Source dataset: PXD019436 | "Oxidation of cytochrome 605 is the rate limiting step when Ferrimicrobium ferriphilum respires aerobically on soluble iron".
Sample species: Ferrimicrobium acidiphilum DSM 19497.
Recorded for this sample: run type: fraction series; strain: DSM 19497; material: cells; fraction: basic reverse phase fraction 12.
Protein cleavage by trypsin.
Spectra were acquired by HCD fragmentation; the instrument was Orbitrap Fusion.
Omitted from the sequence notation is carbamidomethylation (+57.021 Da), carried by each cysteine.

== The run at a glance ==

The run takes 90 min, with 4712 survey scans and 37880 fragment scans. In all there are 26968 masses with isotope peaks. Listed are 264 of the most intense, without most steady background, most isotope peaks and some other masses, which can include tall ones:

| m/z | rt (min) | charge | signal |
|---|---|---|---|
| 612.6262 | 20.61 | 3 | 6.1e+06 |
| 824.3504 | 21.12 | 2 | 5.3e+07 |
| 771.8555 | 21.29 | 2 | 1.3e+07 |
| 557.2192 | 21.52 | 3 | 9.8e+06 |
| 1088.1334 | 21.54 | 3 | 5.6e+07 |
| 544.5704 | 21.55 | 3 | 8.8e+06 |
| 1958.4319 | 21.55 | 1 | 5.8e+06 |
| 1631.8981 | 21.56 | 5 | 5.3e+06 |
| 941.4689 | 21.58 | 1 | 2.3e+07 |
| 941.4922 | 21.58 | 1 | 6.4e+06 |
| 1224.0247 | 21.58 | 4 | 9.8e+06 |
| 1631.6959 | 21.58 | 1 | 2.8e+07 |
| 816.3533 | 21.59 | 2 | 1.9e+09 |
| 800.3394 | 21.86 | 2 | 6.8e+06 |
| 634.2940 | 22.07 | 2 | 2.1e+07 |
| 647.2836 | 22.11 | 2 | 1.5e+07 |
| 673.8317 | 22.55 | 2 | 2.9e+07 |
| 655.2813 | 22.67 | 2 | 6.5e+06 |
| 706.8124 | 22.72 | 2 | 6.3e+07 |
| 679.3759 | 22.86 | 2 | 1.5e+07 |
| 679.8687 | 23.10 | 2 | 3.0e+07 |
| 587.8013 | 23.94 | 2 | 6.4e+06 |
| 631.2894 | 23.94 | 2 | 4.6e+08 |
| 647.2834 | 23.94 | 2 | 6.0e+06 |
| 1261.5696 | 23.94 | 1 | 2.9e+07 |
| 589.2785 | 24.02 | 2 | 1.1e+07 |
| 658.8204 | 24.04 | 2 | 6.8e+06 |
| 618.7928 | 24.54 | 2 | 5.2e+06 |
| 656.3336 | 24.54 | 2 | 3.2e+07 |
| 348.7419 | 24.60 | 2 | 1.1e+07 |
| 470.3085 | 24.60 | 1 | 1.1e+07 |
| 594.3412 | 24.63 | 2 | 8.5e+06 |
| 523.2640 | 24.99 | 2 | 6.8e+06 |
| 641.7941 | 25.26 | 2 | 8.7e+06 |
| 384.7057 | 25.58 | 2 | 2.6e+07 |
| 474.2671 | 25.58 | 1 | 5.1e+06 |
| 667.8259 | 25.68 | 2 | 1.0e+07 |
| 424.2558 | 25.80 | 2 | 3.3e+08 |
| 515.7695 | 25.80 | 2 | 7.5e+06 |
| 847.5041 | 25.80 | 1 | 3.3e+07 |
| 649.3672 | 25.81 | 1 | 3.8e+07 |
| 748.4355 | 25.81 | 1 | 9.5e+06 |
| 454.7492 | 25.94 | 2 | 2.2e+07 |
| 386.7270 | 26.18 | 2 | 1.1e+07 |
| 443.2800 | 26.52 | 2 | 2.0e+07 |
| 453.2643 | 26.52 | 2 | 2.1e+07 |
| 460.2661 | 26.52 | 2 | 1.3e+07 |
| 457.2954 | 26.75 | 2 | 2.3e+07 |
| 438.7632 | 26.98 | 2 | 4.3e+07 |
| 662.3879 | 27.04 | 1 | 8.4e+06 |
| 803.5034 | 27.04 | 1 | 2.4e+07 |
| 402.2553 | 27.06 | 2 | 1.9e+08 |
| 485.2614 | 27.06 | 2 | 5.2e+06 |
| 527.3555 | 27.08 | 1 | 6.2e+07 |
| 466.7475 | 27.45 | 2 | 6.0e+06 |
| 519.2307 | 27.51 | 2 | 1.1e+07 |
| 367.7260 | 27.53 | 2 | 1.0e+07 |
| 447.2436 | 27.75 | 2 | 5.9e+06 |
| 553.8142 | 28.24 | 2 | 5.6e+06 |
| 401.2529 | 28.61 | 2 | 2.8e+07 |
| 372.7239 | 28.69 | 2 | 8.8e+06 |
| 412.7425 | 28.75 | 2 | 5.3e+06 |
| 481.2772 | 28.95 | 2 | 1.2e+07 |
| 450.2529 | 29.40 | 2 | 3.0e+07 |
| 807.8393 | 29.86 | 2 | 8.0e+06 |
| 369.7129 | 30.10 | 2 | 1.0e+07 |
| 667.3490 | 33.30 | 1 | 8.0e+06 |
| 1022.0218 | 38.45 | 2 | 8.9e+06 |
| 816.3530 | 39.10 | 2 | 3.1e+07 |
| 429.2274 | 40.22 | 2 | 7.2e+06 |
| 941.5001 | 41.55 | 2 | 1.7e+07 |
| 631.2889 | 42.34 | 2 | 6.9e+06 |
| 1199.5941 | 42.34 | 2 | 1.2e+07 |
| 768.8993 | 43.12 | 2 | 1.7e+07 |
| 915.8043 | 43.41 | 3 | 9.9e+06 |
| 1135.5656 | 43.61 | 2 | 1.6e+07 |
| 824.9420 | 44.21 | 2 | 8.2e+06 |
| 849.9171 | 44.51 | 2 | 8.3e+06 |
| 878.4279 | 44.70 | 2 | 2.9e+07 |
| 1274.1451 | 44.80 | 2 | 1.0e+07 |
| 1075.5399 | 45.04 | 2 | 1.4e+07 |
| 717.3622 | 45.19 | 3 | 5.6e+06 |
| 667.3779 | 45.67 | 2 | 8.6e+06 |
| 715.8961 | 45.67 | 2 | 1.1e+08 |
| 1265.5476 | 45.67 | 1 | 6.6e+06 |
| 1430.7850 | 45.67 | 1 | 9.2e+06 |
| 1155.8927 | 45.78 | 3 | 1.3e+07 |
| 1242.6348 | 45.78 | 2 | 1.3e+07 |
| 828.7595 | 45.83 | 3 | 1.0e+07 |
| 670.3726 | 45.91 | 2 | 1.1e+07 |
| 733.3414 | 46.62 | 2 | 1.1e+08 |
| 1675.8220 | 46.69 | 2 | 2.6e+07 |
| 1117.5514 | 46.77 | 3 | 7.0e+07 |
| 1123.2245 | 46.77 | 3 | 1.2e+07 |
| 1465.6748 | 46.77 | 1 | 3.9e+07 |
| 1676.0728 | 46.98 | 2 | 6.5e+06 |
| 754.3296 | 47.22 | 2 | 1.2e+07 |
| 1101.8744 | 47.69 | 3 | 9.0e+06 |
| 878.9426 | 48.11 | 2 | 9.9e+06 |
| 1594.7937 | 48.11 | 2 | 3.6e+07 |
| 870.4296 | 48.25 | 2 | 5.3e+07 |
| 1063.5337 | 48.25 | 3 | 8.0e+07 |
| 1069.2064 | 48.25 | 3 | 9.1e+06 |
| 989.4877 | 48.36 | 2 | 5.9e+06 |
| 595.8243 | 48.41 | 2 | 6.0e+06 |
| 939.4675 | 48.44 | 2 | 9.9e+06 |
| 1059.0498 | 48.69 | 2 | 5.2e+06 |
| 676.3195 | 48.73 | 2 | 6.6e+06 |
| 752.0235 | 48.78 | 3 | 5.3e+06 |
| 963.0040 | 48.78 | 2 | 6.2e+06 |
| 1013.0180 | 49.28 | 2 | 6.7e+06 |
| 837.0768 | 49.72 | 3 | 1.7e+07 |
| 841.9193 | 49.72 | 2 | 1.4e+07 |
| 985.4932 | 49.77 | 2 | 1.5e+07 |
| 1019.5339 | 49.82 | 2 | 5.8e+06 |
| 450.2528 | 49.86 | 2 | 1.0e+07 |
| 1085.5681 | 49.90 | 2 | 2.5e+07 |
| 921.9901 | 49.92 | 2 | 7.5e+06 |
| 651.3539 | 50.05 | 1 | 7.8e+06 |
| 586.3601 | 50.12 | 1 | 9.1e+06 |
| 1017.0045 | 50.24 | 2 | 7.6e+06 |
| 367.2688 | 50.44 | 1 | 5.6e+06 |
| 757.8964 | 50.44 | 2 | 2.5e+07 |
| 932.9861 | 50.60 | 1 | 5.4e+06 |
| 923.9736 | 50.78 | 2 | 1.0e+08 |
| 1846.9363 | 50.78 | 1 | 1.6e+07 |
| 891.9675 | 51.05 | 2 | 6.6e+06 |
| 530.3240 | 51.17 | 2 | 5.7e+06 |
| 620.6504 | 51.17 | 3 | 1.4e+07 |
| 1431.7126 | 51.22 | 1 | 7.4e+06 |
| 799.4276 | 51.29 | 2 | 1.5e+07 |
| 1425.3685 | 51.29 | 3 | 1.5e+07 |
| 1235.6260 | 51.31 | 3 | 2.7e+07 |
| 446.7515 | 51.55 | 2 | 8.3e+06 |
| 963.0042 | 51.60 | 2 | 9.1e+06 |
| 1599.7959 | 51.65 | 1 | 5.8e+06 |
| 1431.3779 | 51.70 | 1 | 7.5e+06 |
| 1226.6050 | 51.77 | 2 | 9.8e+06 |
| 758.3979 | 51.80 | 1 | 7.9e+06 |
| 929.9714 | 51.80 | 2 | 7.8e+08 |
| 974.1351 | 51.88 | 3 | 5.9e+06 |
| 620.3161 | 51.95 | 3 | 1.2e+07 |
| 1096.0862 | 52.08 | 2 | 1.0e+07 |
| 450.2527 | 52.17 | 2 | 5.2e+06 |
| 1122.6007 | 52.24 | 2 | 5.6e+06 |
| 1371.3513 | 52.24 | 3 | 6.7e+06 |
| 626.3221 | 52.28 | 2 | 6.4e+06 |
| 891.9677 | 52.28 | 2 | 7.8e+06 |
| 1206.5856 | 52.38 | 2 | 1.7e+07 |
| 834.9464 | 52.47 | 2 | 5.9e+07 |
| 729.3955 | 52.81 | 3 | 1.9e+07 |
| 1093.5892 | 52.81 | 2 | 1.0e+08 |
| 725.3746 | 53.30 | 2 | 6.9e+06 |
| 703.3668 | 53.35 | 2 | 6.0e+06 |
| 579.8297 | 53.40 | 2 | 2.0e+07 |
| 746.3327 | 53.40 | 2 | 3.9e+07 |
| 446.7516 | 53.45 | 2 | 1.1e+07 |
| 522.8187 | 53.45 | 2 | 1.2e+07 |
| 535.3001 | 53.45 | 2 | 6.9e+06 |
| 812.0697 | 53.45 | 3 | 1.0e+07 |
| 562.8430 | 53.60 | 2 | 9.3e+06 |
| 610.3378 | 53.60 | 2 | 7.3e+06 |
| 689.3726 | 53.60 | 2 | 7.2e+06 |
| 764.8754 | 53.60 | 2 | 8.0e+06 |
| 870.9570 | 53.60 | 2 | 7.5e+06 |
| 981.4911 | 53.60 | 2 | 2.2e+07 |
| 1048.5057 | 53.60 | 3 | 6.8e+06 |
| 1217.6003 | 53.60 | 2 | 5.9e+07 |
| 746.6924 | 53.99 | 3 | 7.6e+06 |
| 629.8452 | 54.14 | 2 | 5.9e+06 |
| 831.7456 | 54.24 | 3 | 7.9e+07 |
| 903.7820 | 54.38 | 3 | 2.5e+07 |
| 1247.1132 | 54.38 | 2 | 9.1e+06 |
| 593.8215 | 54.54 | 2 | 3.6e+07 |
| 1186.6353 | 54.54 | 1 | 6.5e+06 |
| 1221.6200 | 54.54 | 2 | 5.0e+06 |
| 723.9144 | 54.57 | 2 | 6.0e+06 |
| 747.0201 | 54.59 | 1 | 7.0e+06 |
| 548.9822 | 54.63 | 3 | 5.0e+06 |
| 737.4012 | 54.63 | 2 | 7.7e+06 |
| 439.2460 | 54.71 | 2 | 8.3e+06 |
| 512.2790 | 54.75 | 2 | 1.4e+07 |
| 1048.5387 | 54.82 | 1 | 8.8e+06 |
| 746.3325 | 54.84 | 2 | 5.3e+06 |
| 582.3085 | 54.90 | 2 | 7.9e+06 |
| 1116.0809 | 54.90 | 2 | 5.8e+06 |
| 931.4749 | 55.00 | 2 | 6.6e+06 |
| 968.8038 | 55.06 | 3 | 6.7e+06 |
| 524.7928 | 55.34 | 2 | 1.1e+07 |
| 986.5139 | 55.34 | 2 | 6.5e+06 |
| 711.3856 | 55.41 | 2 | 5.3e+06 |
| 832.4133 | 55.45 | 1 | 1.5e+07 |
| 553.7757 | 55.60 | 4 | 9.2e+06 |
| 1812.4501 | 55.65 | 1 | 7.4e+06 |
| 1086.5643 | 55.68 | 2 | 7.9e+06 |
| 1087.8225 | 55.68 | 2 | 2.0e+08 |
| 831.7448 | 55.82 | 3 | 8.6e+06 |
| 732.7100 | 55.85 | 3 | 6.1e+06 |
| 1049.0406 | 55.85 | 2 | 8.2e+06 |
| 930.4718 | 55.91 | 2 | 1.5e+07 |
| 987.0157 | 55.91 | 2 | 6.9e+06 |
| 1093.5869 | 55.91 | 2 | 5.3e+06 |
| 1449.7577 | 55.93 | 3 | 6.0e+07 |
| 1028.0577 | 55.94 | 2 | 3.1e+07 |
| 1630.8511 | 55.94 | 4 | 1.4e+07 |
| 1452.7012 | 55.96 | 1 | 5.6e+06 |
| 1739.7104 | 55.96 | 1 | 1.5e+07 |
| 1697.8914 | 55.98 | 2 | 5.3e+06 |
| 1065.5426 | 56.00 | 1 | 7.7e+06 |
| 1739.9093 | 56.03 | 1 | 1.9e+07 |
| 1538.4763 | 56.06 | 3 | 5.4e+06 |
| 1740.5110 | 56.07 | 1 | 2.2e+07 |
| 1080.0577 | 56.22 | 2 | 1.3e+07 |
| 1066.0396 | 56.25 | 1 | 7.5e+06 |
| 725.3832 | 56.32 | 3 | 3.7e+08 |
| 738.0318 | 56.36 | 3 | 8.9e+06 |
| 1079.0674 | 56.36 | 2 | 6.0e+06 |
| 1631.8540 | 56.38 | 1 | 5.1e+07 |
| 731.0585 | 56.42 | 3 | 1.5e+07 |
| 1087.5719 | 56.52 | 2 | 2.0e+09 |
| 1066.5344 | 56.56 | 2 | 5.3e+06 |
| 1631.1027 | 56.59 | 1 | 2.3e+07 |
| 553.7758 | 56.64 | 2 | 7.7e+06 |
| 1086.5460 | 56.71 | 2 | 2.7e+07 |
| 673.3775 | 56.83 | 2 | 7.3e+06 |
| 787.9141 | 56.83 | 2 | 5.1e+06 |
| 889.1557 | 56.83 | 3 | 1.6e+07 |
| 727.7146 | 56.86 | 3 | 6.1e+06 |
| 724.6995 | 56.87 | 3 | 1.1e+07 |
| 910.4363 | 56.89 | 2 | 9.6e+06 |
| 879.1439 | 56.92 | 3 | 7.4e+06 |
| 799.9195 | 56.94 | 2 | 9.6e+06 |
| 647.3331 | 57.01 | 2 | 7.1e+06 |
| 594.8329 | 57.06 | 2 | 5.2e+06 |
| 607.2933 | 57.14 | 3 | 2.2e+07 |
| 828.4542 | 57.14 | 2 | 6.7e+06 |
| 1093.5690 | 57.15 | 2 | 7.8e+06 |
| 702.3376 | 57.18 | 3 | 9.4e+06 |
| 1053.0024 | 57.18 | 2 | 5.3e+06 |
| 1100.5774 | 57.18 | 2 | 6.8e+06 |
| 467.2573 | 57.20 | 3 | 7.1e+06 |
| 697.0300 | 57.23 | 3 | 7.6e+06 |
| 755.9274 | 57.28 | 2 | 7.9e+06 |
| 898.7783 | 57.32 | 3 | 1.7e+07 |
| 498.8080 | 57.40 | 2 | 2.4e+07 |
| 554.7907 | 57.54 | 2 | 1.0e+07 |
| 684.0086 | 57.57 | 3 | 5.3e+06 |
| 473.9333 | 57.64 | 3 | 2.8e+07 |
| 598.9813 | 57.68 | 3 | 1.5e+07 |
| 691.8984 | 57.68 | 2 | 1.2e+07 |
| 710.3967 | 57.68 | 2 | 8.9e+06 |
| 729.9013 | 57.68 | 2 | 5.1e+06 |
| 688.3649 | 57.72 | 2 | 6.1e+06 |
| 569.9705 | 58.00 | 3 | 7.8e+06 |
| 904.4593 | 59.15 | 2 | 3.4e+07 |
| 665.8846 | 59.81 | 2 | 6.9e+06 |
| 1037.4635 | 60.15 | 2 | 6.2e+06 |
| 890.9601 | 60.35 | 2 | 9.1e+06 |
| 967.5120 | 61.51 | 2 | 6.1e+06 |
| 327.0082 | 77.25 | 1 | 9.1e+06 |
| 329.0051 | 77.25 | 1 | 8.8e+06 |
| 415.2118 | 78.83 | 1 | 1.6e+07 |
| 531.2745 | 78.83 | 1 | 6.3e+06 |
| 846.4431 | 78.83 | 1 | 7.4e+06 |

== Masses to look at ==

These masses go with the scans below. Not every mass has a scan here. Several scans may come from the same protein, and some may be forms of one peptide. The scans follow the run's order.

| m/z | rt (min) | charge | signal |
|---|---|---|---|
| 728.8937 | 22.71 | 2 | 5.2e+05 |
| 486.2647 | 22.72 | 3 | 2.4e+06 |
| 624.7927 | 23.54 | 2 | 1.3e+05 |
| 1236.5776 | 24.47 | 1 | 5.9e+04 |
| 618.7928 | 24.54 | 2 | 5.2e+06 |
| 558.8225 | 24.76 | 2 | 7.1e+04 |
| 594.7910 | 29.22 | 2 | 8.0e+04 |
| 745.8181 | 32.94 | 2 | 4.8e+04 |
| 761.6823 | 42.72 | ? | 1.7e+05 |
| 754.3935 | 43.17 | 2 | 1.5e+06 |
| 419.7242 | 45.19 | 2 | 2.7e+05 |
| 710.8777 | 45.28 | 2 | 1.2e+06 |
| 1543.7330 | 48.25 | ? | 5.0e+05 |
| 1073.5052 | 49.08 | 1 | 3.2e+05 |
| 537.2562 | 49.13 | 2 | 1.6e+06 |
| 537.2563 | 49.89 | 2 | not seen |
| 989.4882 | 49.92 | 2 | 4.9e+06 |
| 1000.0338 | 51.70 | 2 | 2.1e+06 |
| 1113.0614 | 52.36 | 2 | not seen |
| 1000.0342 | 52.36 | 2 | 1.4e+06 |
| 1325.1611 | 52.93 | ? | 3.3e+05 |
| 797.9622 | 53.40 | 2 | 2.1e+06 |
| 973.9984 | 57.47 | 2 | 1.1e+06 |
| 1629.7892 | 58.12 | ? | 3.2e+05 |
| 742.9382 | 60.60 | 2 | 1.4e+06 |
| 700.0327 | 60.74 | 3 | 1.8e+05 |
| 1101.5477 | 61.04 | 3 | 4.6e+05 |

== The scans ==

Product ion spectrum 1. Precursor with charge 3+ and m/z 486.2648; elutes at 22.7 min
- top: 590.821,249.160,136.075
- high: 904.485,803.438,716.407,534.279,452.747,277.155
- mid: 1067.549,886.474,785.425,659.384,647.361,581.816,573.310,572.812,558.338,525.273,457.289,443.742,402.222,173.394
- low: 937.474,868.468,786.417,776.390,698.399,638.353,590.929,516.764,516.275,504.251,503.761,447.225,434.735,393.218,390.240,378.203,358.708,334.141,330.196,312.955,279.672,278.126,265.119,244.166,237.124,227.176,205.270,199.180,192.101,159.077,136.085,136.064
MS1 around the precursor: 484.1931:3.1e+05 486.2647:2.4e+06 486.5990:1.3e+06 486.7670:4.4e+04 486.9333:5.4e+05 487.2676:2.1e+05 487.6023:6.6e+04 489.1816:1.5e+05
Plausible peptides: {"YILYTSGTTGRPK": 0.99}
Interpreted peaks:
- 136.075: imm. Y
- 159.077: int(GT)
- 199.180: int(IL-CO)
- 227.176: int(IL)
- 237.124: int(YT-CO)
- 244.166: y2
- 249.160: a2
- 265.119: int(YT)
- 277.155: b2
- 279.672: y5^2
- 330.196: y6^2
- 358.708: y7^2
- 378.203: int(LYT)
- 390.240: b3
- 393.218: y8-H2O^2
- 402.222: y8^2
- 443.742: y9-H2O^2
- 452.747: y9^2
- 457.289: y4
- 525.273: y10-H2O^2
- 534.279: y10^2
- 558.338: y5
- 581.816: y11-H2O^2
- 590.821: y11^2
- 638.353: y12-H2O^2
- 647.361: y12^2
- 659.384: y6
- 698.399: y7-H2O
- 716.407: y7
- 785.425: y8-H2O
- 786.417: y8-NH3
- 803.438: y8
- 886.474: y9-H2O
- 904.485: y9
- 1067.549: y10

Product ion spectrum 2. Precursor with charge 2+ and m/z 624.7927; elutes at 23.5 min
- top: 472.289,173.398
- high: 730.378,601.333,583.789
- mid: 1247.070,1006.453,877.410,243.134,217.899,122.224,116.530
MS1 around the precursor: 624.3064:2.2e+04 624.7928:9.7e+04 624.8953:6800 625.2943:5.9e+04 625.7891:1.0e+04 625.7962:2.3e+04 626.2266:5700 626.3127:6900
Plausible peptides: {"ELEM(ox)EEPSLR": 0.99}
Interpreted peaks:
- 243.134: b2
- 472.289: y4
- 601.333: y5
- 730.378: y6
- 877.410: y7
- 1006.453: y8

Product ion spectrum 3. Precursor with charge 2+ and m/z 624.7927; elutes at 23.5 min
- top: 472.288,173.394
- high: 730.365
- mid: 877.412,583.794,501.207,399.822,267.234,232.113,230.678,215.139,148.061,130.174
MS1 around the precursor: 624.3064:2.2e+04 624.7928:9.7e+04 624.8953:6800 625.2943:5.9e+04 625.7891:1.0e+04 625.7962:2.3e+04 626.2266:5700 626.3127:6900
The same precursor as scan 2 and at about the same time. The peaks in common include scan 2's y4, y6 and y7.
Plausible peptides: {"ELEM(ox)EEPSLR": 0.90}
Interpreted peaks:
- 215.139: a2
- 472.288: y4
- 501.207: b4-H2O
- 730.365: y6
- 877.412: y7

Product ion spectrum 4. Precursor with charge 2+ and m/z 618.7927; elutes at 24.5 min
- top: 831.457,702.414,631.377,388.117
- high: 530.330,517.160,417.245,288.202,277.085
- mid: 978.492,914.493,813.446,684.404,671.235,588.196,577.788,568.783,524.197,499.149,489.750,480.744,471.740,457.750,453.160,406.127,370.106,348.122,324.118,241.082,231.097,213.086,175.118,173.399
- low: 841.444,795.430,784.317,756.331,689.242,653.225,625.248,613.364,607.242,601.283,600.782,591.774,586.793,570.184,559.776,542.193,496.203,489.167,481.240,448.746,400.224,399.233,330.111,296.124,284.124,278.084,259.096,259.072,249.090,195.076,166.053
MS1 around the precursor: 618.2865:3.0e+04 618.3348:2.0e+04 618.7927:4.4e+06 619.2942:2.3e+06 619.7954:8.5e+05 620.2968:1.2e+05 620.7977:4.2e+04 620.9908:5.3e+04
Plausible peptides: {"EEM(ox)EATIELR": 0.99}
Interpreted peaks:
- 175.118: y1
- 231.097: a2
- 241.082: b2-H2O
- 249.090: int(EM(ox)-CO)
- 259.072: int(EM(ox)-H2O)
- 277.085: int(EM(ox))
- 288.202: y2
- 330.111: int(M(ox)EA-H2O)
- 348.122: int(M(ox)EA)
- 388.117: b3-H2O
- 399.233: y3-H2O
- 400.224: y3-NH3
- 406.127: b3
- 417.245: y3
- 457.750: y8-CH4SO^2
- 480.744: y8-H2O^2
- 481.240: y8-NH3^2
- 489.750: y8^2
- 517.160: b4-H2O
- 530.330: y4
- 586.793: p-CH4SO^2
- 588.196: b5-H2O
- 613.364: y5-H2O
- 631.377: y5
- 684.404: y6-H2O
- 689.242: b6-H2O
- 702.414: y6
- 813.446: y7-H2O
- 831.457: y7
- 914.493: y8-CH4SO
- 978.492: y8

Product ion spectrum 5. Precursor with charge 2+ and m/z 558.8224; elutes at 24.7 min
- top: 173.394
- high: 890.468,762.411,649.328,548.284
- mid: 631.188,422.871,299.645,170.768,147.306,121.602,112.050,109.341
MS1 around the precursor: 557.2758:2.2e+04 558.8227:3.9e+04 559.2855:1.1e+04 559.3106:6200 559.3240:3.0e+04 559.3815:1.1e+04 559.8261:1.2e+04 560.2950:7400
Plausible peptides: {"LLQLTSNTAR": 0.90}
Interpreted peaks:
- 548.284: y5
- 649.328: y6
- 762.411: y7
- 890.468: y8

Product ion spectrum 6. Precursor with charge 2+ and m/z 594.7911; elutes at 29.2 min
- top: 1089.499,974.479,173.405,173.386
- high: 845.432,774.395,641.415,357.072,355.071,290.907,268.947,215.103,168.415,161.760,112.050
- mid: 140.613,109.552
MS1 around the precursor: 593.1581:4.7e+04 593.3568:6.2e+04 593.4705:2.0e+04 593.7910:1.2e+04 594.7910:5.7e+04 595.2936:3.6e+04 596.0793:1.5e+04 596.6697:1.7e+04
Plausible peptides: {"VDEAEELLDR": 0.90}
Interpreted peaks:
- 215.103: b2
- 774.395: y6
- 845.432: y7
- 974.479: y8
- 1089.499: y9

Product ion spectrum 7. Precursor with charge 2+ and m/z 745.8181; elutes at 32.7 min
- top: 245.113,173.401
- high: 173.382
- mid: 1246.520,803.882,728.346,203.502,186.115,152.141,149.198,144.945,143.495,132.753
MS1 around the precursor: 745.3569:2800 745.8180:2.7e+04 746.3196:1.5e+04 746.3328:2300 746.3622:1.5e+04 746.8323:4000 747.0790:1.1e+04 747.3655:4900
Plausible peptides: {"YQPDGGVDGIDEPE": 0.60, "anything else": 0.40}
Interpreted peaks:
- 245.113: y2
- 1246.520: b12

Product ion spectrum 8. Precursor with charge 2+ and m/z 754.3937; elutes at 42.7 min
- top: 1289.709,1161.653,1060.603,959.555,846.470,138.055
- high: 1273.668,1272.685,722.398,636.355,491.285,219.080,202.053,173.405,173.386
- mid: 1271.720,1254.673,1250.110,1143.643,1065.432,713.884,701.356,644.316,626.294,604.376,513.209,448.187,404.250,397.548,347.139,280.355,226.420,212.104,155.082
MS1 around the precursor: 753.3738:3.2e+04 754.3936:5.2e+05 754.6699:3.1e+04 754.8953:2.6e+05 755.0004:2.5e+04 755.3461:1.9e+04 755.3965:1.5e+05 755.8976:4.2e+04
Plausible peptides: {"AM(ox)QTTINQLSSGLK": 0.99}
Interpreted peaks:
- 155.082: b2-CH4SO
- 219.080: b2
- 347.139: b3
- 404.250: y4
- 448.187: b4
- 491.285: y5
- 636.355: y12-H2O^2
- 722.398: p-CH4SO^2
- 846.470: y8
- 959.555: y9
- 1060.603: y10
- 1143.643: y11-H2O
- 1161.653: y11
- 1272.685: y12-NH3
- 1289.709: y12

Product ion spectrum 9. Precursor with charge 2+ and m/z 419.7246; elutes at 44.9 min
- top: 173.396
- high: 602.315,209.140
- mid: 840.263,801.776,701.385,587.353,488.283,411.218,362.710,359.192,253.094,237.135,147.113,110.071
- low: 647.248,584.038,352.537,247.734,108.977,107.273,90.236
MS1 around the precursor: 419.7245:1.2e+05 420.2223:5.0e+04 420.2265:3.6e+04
Plausible peptides: {"HVAATPDK": 0.99}
Interpreted peaks:
- 110.071: imm. H
- 147.113: y1
- 209.140: a2
- 237.135: b2
- 359.192: y3
- 602.315: y6
- 701.385: y7

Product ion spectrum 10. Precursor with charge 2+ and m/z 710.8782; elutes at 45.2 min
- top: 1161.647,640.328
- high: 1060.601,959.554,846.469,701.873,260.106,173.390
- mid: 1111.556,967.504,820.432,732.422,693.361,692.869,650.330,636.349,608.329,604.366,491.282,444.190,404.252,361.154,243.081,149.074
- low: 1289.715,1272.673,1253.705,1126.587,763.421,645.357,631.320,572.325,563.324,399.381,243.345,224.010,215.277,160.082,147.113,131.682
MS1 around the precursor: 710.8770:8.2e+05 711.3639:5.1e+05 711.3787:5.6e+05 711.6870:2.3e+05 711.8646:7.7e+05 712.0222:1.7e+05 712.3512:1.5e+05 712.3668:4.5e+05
Relative to scan 8, this peptide measures about 87.03 Da lighter. The peaks in common include that scan's y4, y5, y8, y9, y10, y11 and y12. Shifted by that mass: scan 8's b3 to 260.106 (b2 here), b4 to 361.154 (b3 here).
Plausible peptides: {"MQTTINQLSSGLK": 0.99}
Interpreted peaks:
- 147.113: y1
- 243.081: b2-NH3
- 260.106: b2
- 361.154: b3
- 404.252: y4
- 444.190: b4-H2O
- 491.282: y5
- 572.325: y11-H2O^2
- 604.366: y6
- 636.349: y12-H2O^2
- 645.357: y12^2
- 701.873: p-H2O^2
- 732.422: y7
- 846.469: y8
- 959.554: y9
- 1060.601: y10
- 1161.647: y11
- 1272.673: y12-NH3
- 1289.715: y12

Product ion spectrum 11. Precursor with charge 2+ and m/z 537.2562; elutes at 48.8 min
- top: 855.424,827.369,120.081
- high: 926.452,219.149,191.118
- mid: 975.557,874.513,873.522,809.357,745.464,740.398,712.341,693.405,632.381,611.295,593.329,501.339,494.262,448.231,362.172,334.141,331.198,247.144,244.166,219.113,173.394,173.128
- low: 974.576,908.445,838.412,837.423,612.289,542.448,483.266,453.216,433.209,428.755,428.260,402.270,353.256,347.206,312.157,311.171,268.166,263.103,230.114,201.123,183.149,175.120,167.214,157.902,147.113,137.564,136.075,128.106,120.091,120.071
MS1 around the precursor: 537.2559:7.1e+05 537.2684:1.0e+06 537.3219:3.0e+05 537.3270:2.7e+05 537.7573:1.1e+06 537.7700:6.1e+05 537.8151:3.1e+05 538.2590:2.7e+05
Plausible peptides: {"FVDTYWSR": 0.99}
Interpreted peaks:
- 120.081: imm. F
- 136.075: imm. Y
- 175.120: y1
- 219.149: a2
- 247.144: b2
- 362.172: b3
- 448.231: y3
- 611.295: y4
- 712.341: y5
- 809.357: y6-H2O
- 827.369: y6
Probable second peptide in the scan: FADFVYSPK (2+, m/z 537.27): y1 147.113, b2 219.113, y2 244.166, y3 331.198, b3 334.141, y4 494.262, y5 593.329, y6 740.398, y7 855.424

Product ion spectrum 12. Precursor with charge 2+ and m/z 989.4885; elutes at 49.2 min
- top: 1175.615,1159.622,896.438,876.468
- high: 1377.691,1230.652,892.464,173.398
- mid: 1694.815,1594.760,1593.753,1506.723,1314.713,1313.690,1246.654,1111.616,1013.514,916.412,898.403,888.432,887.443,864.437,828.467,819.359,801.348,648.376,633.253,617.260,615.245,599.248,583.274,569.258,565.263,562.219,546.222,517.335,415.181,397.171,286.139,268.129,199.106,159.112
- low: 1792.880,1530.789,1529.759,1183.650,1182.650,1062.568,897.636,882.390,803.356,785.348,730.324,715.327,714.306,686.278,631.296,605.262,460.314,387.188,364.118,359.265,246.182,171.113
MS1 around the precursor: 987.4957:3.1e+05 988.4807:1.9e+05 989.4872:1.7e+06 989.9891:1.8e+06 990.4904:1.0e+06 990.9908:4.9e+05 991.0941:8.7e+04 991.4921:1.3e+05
Plausible peptides: unidentified

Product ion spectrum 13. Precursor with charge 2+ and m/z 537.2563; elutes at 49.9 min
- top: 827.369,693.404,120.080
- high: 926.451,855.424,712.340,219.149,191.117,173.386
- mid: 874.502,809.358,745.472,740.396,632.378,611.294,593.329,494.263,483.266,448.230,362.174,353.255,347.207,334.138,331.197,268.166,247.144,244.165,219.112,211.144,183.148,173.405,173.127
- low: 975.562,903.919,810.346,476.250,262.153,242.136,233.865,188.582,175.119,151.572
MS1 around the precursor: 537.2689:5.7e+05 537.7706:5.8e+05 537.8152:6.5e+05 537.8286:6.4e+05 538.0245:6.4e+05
Same precursor as scan 11. Recurring here: scan 11's b2, b3, y1, y3, y4, y5 and y6.
Plausible peptides: {"FVDTYWSR": 0.99}
Interpreted peaks:
- 120.080: imm. F
- 175.119: y1
- 219.149: a2
- 247.144: b2
- 262.153: y2
- 362.174: b3
- 448.230: y3
- 611.294: y4
- 712.340: y5
- 809.358: y6-H2O
- 810.346: y6-NH3
- 827.369: y6
Probable second peptide in the scan: FADFVYSPK (2+, m/z 537.27): b2 219.112, y2 244.165, y3 331.197, b3 334.138, y4 494.263, y5 593.329, y6 740.396, y7 855.424

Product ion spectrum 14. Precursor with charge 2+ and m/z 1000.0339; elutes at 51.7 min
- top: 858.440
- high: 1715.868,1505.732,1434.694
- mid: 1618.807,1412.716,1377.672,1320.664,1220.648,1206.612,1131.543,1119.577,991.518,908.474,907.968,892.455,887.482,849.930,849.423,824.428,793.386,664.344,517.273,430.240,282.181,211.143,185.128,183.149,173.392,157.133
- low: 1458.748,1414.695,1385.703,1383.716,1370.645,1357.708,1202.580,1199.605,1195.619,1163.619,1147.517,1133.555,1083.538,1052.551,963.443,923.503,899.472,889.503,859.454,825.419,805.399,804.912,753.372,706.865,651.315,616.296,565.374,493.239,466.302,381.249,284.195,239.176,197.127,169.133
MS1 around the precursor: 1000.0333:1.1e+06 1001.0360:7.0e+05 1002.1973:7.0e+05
Plausible peptides: {"ALVPLAGGNSQVVEFSPTGR": 0.99}
Interpreted peaks:
- 157.133: a2
- 169.133: int(VP-CO)
- 183.149: int(PL-CO)
- 185.128: b2
- 197.127: int(VP)
- 211.143: int(PL)
- 282.181: int(PLA)
- 284.195: b3
- 381.249: b4
- 430.240: y4
- 517.273: y5
- 565.374: b6
- 664.344: y6
- 753.372: y15^2
- 793.386: y7
- 849.423: y17-H2O^2
- 849.930: y17-NH3^2
- 858.440: y17^2
- 892.455: y8
- 907.968: y18^2
- 908.474: y18^2 isotope
- 991.518: y9
- 1119.577: y10
- 1206.612: y11
- 1320.664: y12
- 1377.672: y13
- 1434.694: y14
- 1505.732: y15
- 1618.807: y16
- 1715.868: y17

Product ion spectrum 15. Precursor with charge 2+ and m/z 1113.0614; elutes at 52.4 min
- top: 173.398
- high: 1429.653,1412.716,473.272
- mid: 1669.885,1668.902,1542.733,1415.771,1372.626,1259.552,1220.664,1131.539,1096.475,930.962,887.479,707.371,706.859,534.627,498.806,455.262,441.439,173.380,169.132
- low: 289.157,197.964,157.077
Plausible peptides: {"LIGVANNLGIYSEEYDPTQK picked at isotope +1": 0.90}
Interpreted peaks:
- 455.262: y4-H2O
- 473.272: y4
- 1096.475: y9
- 1259.552: y10
- 1372.626: y11
- 1429.653: y12
- 1542.733: y13

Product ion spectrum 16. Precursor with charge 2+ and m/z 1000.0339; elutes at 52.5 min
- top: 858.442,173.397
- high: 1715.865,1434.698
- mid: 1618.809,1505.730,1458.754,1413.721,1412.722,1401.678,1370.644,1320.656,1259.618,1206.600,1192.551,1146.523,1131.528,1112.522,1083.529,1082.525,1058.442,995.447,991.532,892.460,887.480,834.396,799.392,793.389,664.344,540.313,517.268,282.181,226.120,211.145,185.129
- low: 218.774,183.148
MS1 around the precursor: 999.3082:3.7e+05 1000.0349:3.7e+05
The same precursor as scan 14. The peaks in common include scan 14's y9, y11, y12, y14, y15, y16, y17 and y17^2.
Plausible peptides: {"ALVPLAGGNSQVVEFSPTGR": 0.99}
Interpreted peaks:
- 183.148: int(PL-CO)
- 185.129: b2
- 211.145: int(PL)
- 282.181: int(PLA)
- 517.268: y5
- 664.344: y6
- 793.389: y7
- 858.442: y17^2
- 892.460: y8
- 991.532: y9
- 1206.600: y11
- 1320.656: y12
- 1434.698: y14
- 1505.730: y15
- 1618.809: y16
- 1715.865: y17

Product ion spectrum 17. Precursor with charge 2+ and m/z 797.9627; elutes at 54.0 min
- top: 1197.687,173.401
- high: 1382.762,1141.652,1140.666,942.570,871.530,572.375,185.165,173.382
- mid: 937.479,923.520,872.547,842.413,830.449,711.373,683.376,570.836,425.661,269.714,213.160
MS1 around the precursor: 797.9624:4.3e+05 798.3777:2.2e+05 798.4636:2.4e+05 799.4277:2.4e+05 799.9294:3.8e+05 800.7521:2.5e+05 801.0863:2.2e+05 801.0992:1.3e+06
Plausible peptides: {"LVGQGPTAEAVALLQK": 0.90}
Interpreted peaks:
- 185.165: a2
- 213.160: b2
- 570.836: y11^2
- 572.375: y5
- 683.376: y14-NH3^2
- 871.530: y8
- 942.570: y9
- 1140.666: y11
- 1197.687: y12
- 1382.762: y14

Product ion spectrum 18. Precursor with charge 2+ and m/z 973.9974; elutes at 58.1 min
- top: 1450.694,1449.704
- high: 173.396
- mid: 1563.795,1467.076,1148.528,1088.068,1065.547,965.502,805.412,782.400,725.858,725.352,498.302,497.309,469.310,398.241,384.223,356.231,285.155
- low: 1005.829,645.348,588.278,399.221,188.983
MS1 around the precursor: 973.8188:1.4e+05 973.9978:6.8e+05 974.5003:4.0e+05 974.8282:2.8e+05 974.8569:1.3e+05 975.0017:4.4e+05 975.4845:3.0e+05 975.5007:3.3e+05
Plausible peptides: {"VANVLPGMEAAFVDIGTN(deam)K": 0.50, "anything else": 0.50}
Interpreted peaks:
- 285.155: b3
- 356.231: a4
- 384.223: b4
- 398.241: int(ANVL)
- 497.309: b5
- 725.858: y14^2
- 782.400: y15^2
- 965.502: y9
- 1148.528: y11-NH3
- 1450.694: y14
- 1563.795: y15

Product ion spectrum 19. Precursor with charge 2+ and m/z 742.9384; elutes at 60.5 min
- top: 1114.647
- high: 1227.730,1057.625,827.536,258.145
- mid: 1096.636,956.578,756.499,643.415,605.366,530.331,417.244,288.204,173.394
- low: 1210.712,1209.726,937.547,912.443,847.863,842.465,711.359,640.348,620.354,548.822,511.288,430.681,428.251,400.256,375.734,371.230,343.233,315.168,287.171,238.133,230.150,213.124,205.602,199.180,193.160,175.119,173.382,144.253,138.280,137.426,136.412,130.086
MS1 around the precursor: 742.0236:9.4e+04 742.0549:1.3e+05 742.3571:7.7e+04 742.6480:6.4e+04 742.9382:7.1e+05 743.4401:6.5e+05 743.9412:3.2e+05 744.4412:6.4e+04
Plausible peptides: {"SGIIGTEALILELR": 0.99}
Interpreted peaks:
- 175.119: y1
- 230.150: a3
- 258.145: b3
- 288.204: y2
- 343.233: a4
- 371.230: b4
- 400.256: a5
- 417.244: y3
- 428.251: b5
- 511.288: b6-H2O
- 530.331: y4
- 548.822: y10-H2O^2
- 605.366: y11-H2O^2
- 643.415: y5
- 756.499: y6
- 827.536: y7
- 842.465: b9
- 956.578: y8
- 1057.625: y9
- 1096.636: y10-H2O
- 1114.647: y10
- 1209.726: y11-H2O
- 1210.712: y11-NH3
- 1227.730: y11

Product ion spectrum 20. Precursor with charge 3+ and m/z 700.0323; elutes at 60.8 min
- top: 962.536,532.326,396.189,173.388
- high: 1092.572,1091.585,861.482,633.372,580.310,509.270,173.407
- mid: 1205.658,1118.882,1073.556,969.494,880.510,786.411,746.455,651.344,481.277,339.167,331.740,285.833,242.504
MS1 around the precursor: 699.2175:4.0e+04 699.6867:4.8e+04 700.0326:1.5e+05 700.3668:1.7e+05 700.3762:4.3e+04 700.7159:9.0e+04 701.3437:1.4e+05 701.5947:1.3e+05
Plausible peptides: {"(pyro)-QGVAGLAADQLETDLTPLFR": 0.99}
Interpreted peaks:
- 339.167: b4
- 396.189: b5
- 481.277: a6
- 509.270: b6
- 532.326: y4
- 580.310: b7
- 633.372: y5
- 651.344: b8
- 746.455: y6
- 786.411: y14-H2O^2
- 861.482: y7
- 962.536: y8
- 1073.556: y9-H2O
- 1091.585: y9

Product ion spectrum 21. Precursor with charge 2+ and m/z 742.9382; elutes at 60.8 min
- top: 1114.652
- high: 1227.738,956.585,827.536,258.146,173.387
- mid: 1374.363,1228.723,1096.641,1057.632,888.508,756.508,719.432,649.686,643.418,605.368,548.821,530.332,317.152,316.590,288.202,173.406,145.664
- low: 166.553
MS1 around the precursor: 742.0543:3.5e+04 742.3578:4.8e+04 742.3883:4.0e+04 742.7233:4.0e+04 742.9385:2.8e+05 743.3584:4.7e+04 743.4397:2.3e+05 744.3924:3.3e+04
Same precursor as scan 19 and at about the same time. Shared peaks include scan 19's y4, y5, y6, y7, y8, y9, y10 and y11.
Plausible peptides: {"SGIIGTEALILELR": 0.99}
Interpreted peaks:
- 258.146: b3
- 288.202: y2
- 530.332: y4
- 548.821: y10-H2O^2
- 605.368: y11-H2O^2
- 643.418: y5
- 756.508: y6
- 827.536: y7
- 956.585: y8
- 1057.632: y9
- 1096.641: y10-H2O
- 1114.652: y10
- 1227.738: y11

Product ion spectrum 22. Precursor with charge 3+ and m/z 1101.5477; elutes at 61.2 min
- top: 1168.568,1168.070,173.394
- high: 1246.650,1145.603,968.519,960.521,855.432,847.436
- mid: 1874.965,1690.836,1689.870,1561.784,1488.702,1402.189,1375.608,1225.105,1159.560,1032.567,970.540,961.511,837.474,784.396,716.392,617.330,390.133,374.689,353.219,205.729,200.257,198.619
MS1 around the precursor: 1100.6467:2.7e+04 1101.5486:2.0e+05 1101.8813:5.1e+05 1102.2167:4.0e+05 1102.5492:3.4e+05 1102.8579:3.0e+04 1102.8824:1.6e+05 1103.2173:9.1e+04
Plausible peptides: {"EMELPALAIPEAYGGAGADSITNAIMVEELAR": 0.90}
Interpreted peaks:
- 353.219: int(PALA)
- 390.133: b3
- 617.330: y5
- 716.392: y6
- 784.396: b7
- 847.436: y7
- 855.432: b8
- 960.521: y8
- 968.519: b9
- 1145.603: y10
- 1159.560: y23-NH3^2
- 1168.070: y23^2
- 1168.568: y23^2 isotope
- 1246.650: y11
- 1561.784: y14
- 1689.870: y16

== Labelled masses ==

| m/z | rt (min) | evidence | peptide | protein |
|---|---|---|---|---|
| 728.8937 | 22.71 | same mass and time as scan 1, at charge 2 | YILYTSGTTGRPK | acsA2 |
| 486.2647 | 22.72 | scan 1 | YILYTSGTTGRPK | acsA2 |
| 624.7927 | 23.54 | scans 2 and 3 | ELEM(ox)EEPSLR | rplY |
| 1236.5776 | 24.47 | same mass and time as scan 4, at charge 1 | EEM(ox)EATIELR | rplY |
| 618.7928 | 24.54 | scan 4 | EEM(ox)EATIELR | rplY |
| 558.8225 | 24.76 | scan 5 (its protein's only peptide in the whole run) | LLQLTSNTAR | mnaA (rests on one peptide) |
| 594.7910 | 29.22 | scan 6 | VDEAEELLDR | Trehalase (A0A0D8FX71) |
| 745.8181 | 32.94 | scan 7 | YQPDGGVDGIDEPE (uncertain) | Trehalase (A0A0D8FX71), if the peptide is right |
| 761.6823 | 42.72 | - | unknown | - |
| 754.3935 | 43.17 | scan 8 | AM(ox)QTTINQLSSGLK | hag |
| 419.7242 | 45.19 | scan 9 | HVAATPDK | acsA2 |
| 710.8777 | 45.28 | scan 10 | MQTTINQLSSGLK | hag |
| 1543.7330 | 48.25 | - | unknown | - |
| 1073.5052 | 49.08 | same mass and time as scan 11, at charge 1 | FVDTYWSR | acsA2 |
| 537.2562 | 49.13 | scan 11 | FVDTYWSR | acsA2 |
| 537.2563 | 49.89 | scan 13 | FVDTYWSR | acsA2 |
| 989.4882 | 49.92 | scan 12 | unknown | - |
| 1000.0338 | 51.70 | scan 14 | ALVPLAGGNSQVVEFSPTGR | Lipoprotein LpqB (A0A0D8FST7) |
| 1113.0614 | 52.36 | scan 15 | LIGVANNLGIYSEEYDPTQK picked at isotope +1 | Trehalase (A0A0D8FX71) |
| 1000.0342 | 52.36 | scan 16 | ALVPLAGGNSQVVEFSPTGR | Lipoprotein LpqB (A0A0D8FST7) |
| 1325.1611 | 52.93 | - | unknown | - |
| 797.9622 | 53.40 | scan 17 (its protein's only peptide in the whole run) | LVGQGPTAEAVALLQK | tagH (rests on one peptide) |
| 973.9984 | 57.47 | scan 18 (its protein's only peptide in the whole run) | VANVLPGMEAAFVDIGTN(deam)K (uncertain) | rng, if the peptide is right (rests on one peptide) |
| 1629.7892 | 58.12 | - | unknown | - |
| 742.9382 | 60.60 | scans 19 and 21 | SGIIGTEALILELR | acsA2 |
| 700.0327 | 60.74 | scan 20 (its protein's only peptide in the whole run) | (pyro)-QGVAGLAADQLETDLTPLFR | typA (rests on one peptide) |
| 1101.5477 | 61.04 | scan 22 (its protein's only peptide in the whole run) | EMELPALAIPEAYGGAGADSITNAIMVEELAR | acdA3 (rests on one peptide) |

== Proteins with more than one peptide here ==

- Scans 1, 9, 11, 13, 19 and 21: 4 peptides of Acetate--CoA ligase (acsA2, A0A0D8FRT3). These scans cover residues 89-96, 261-273, 485-492 and 574-587 of its 659 residues.
- Scans 2, 3 and 4: 2 peptides of 50S ribosomal protein L25 (rplY, A0A0D8FUX0). These scans cover residues 98-107 and 112-121 of its 174 residues.
- Scans 6 and 15: 2 peptides of Trehalase (FEAC_05640, A0A0D8FX71). These scans cover residues 533-562 of its 595 residues. Scan 7 may belong here too.
- Scans 8 and 10: 2 peptides of Flagellin (hag, A0A0D8FYD3). These scans cover residues 24-37 of its 277 residues.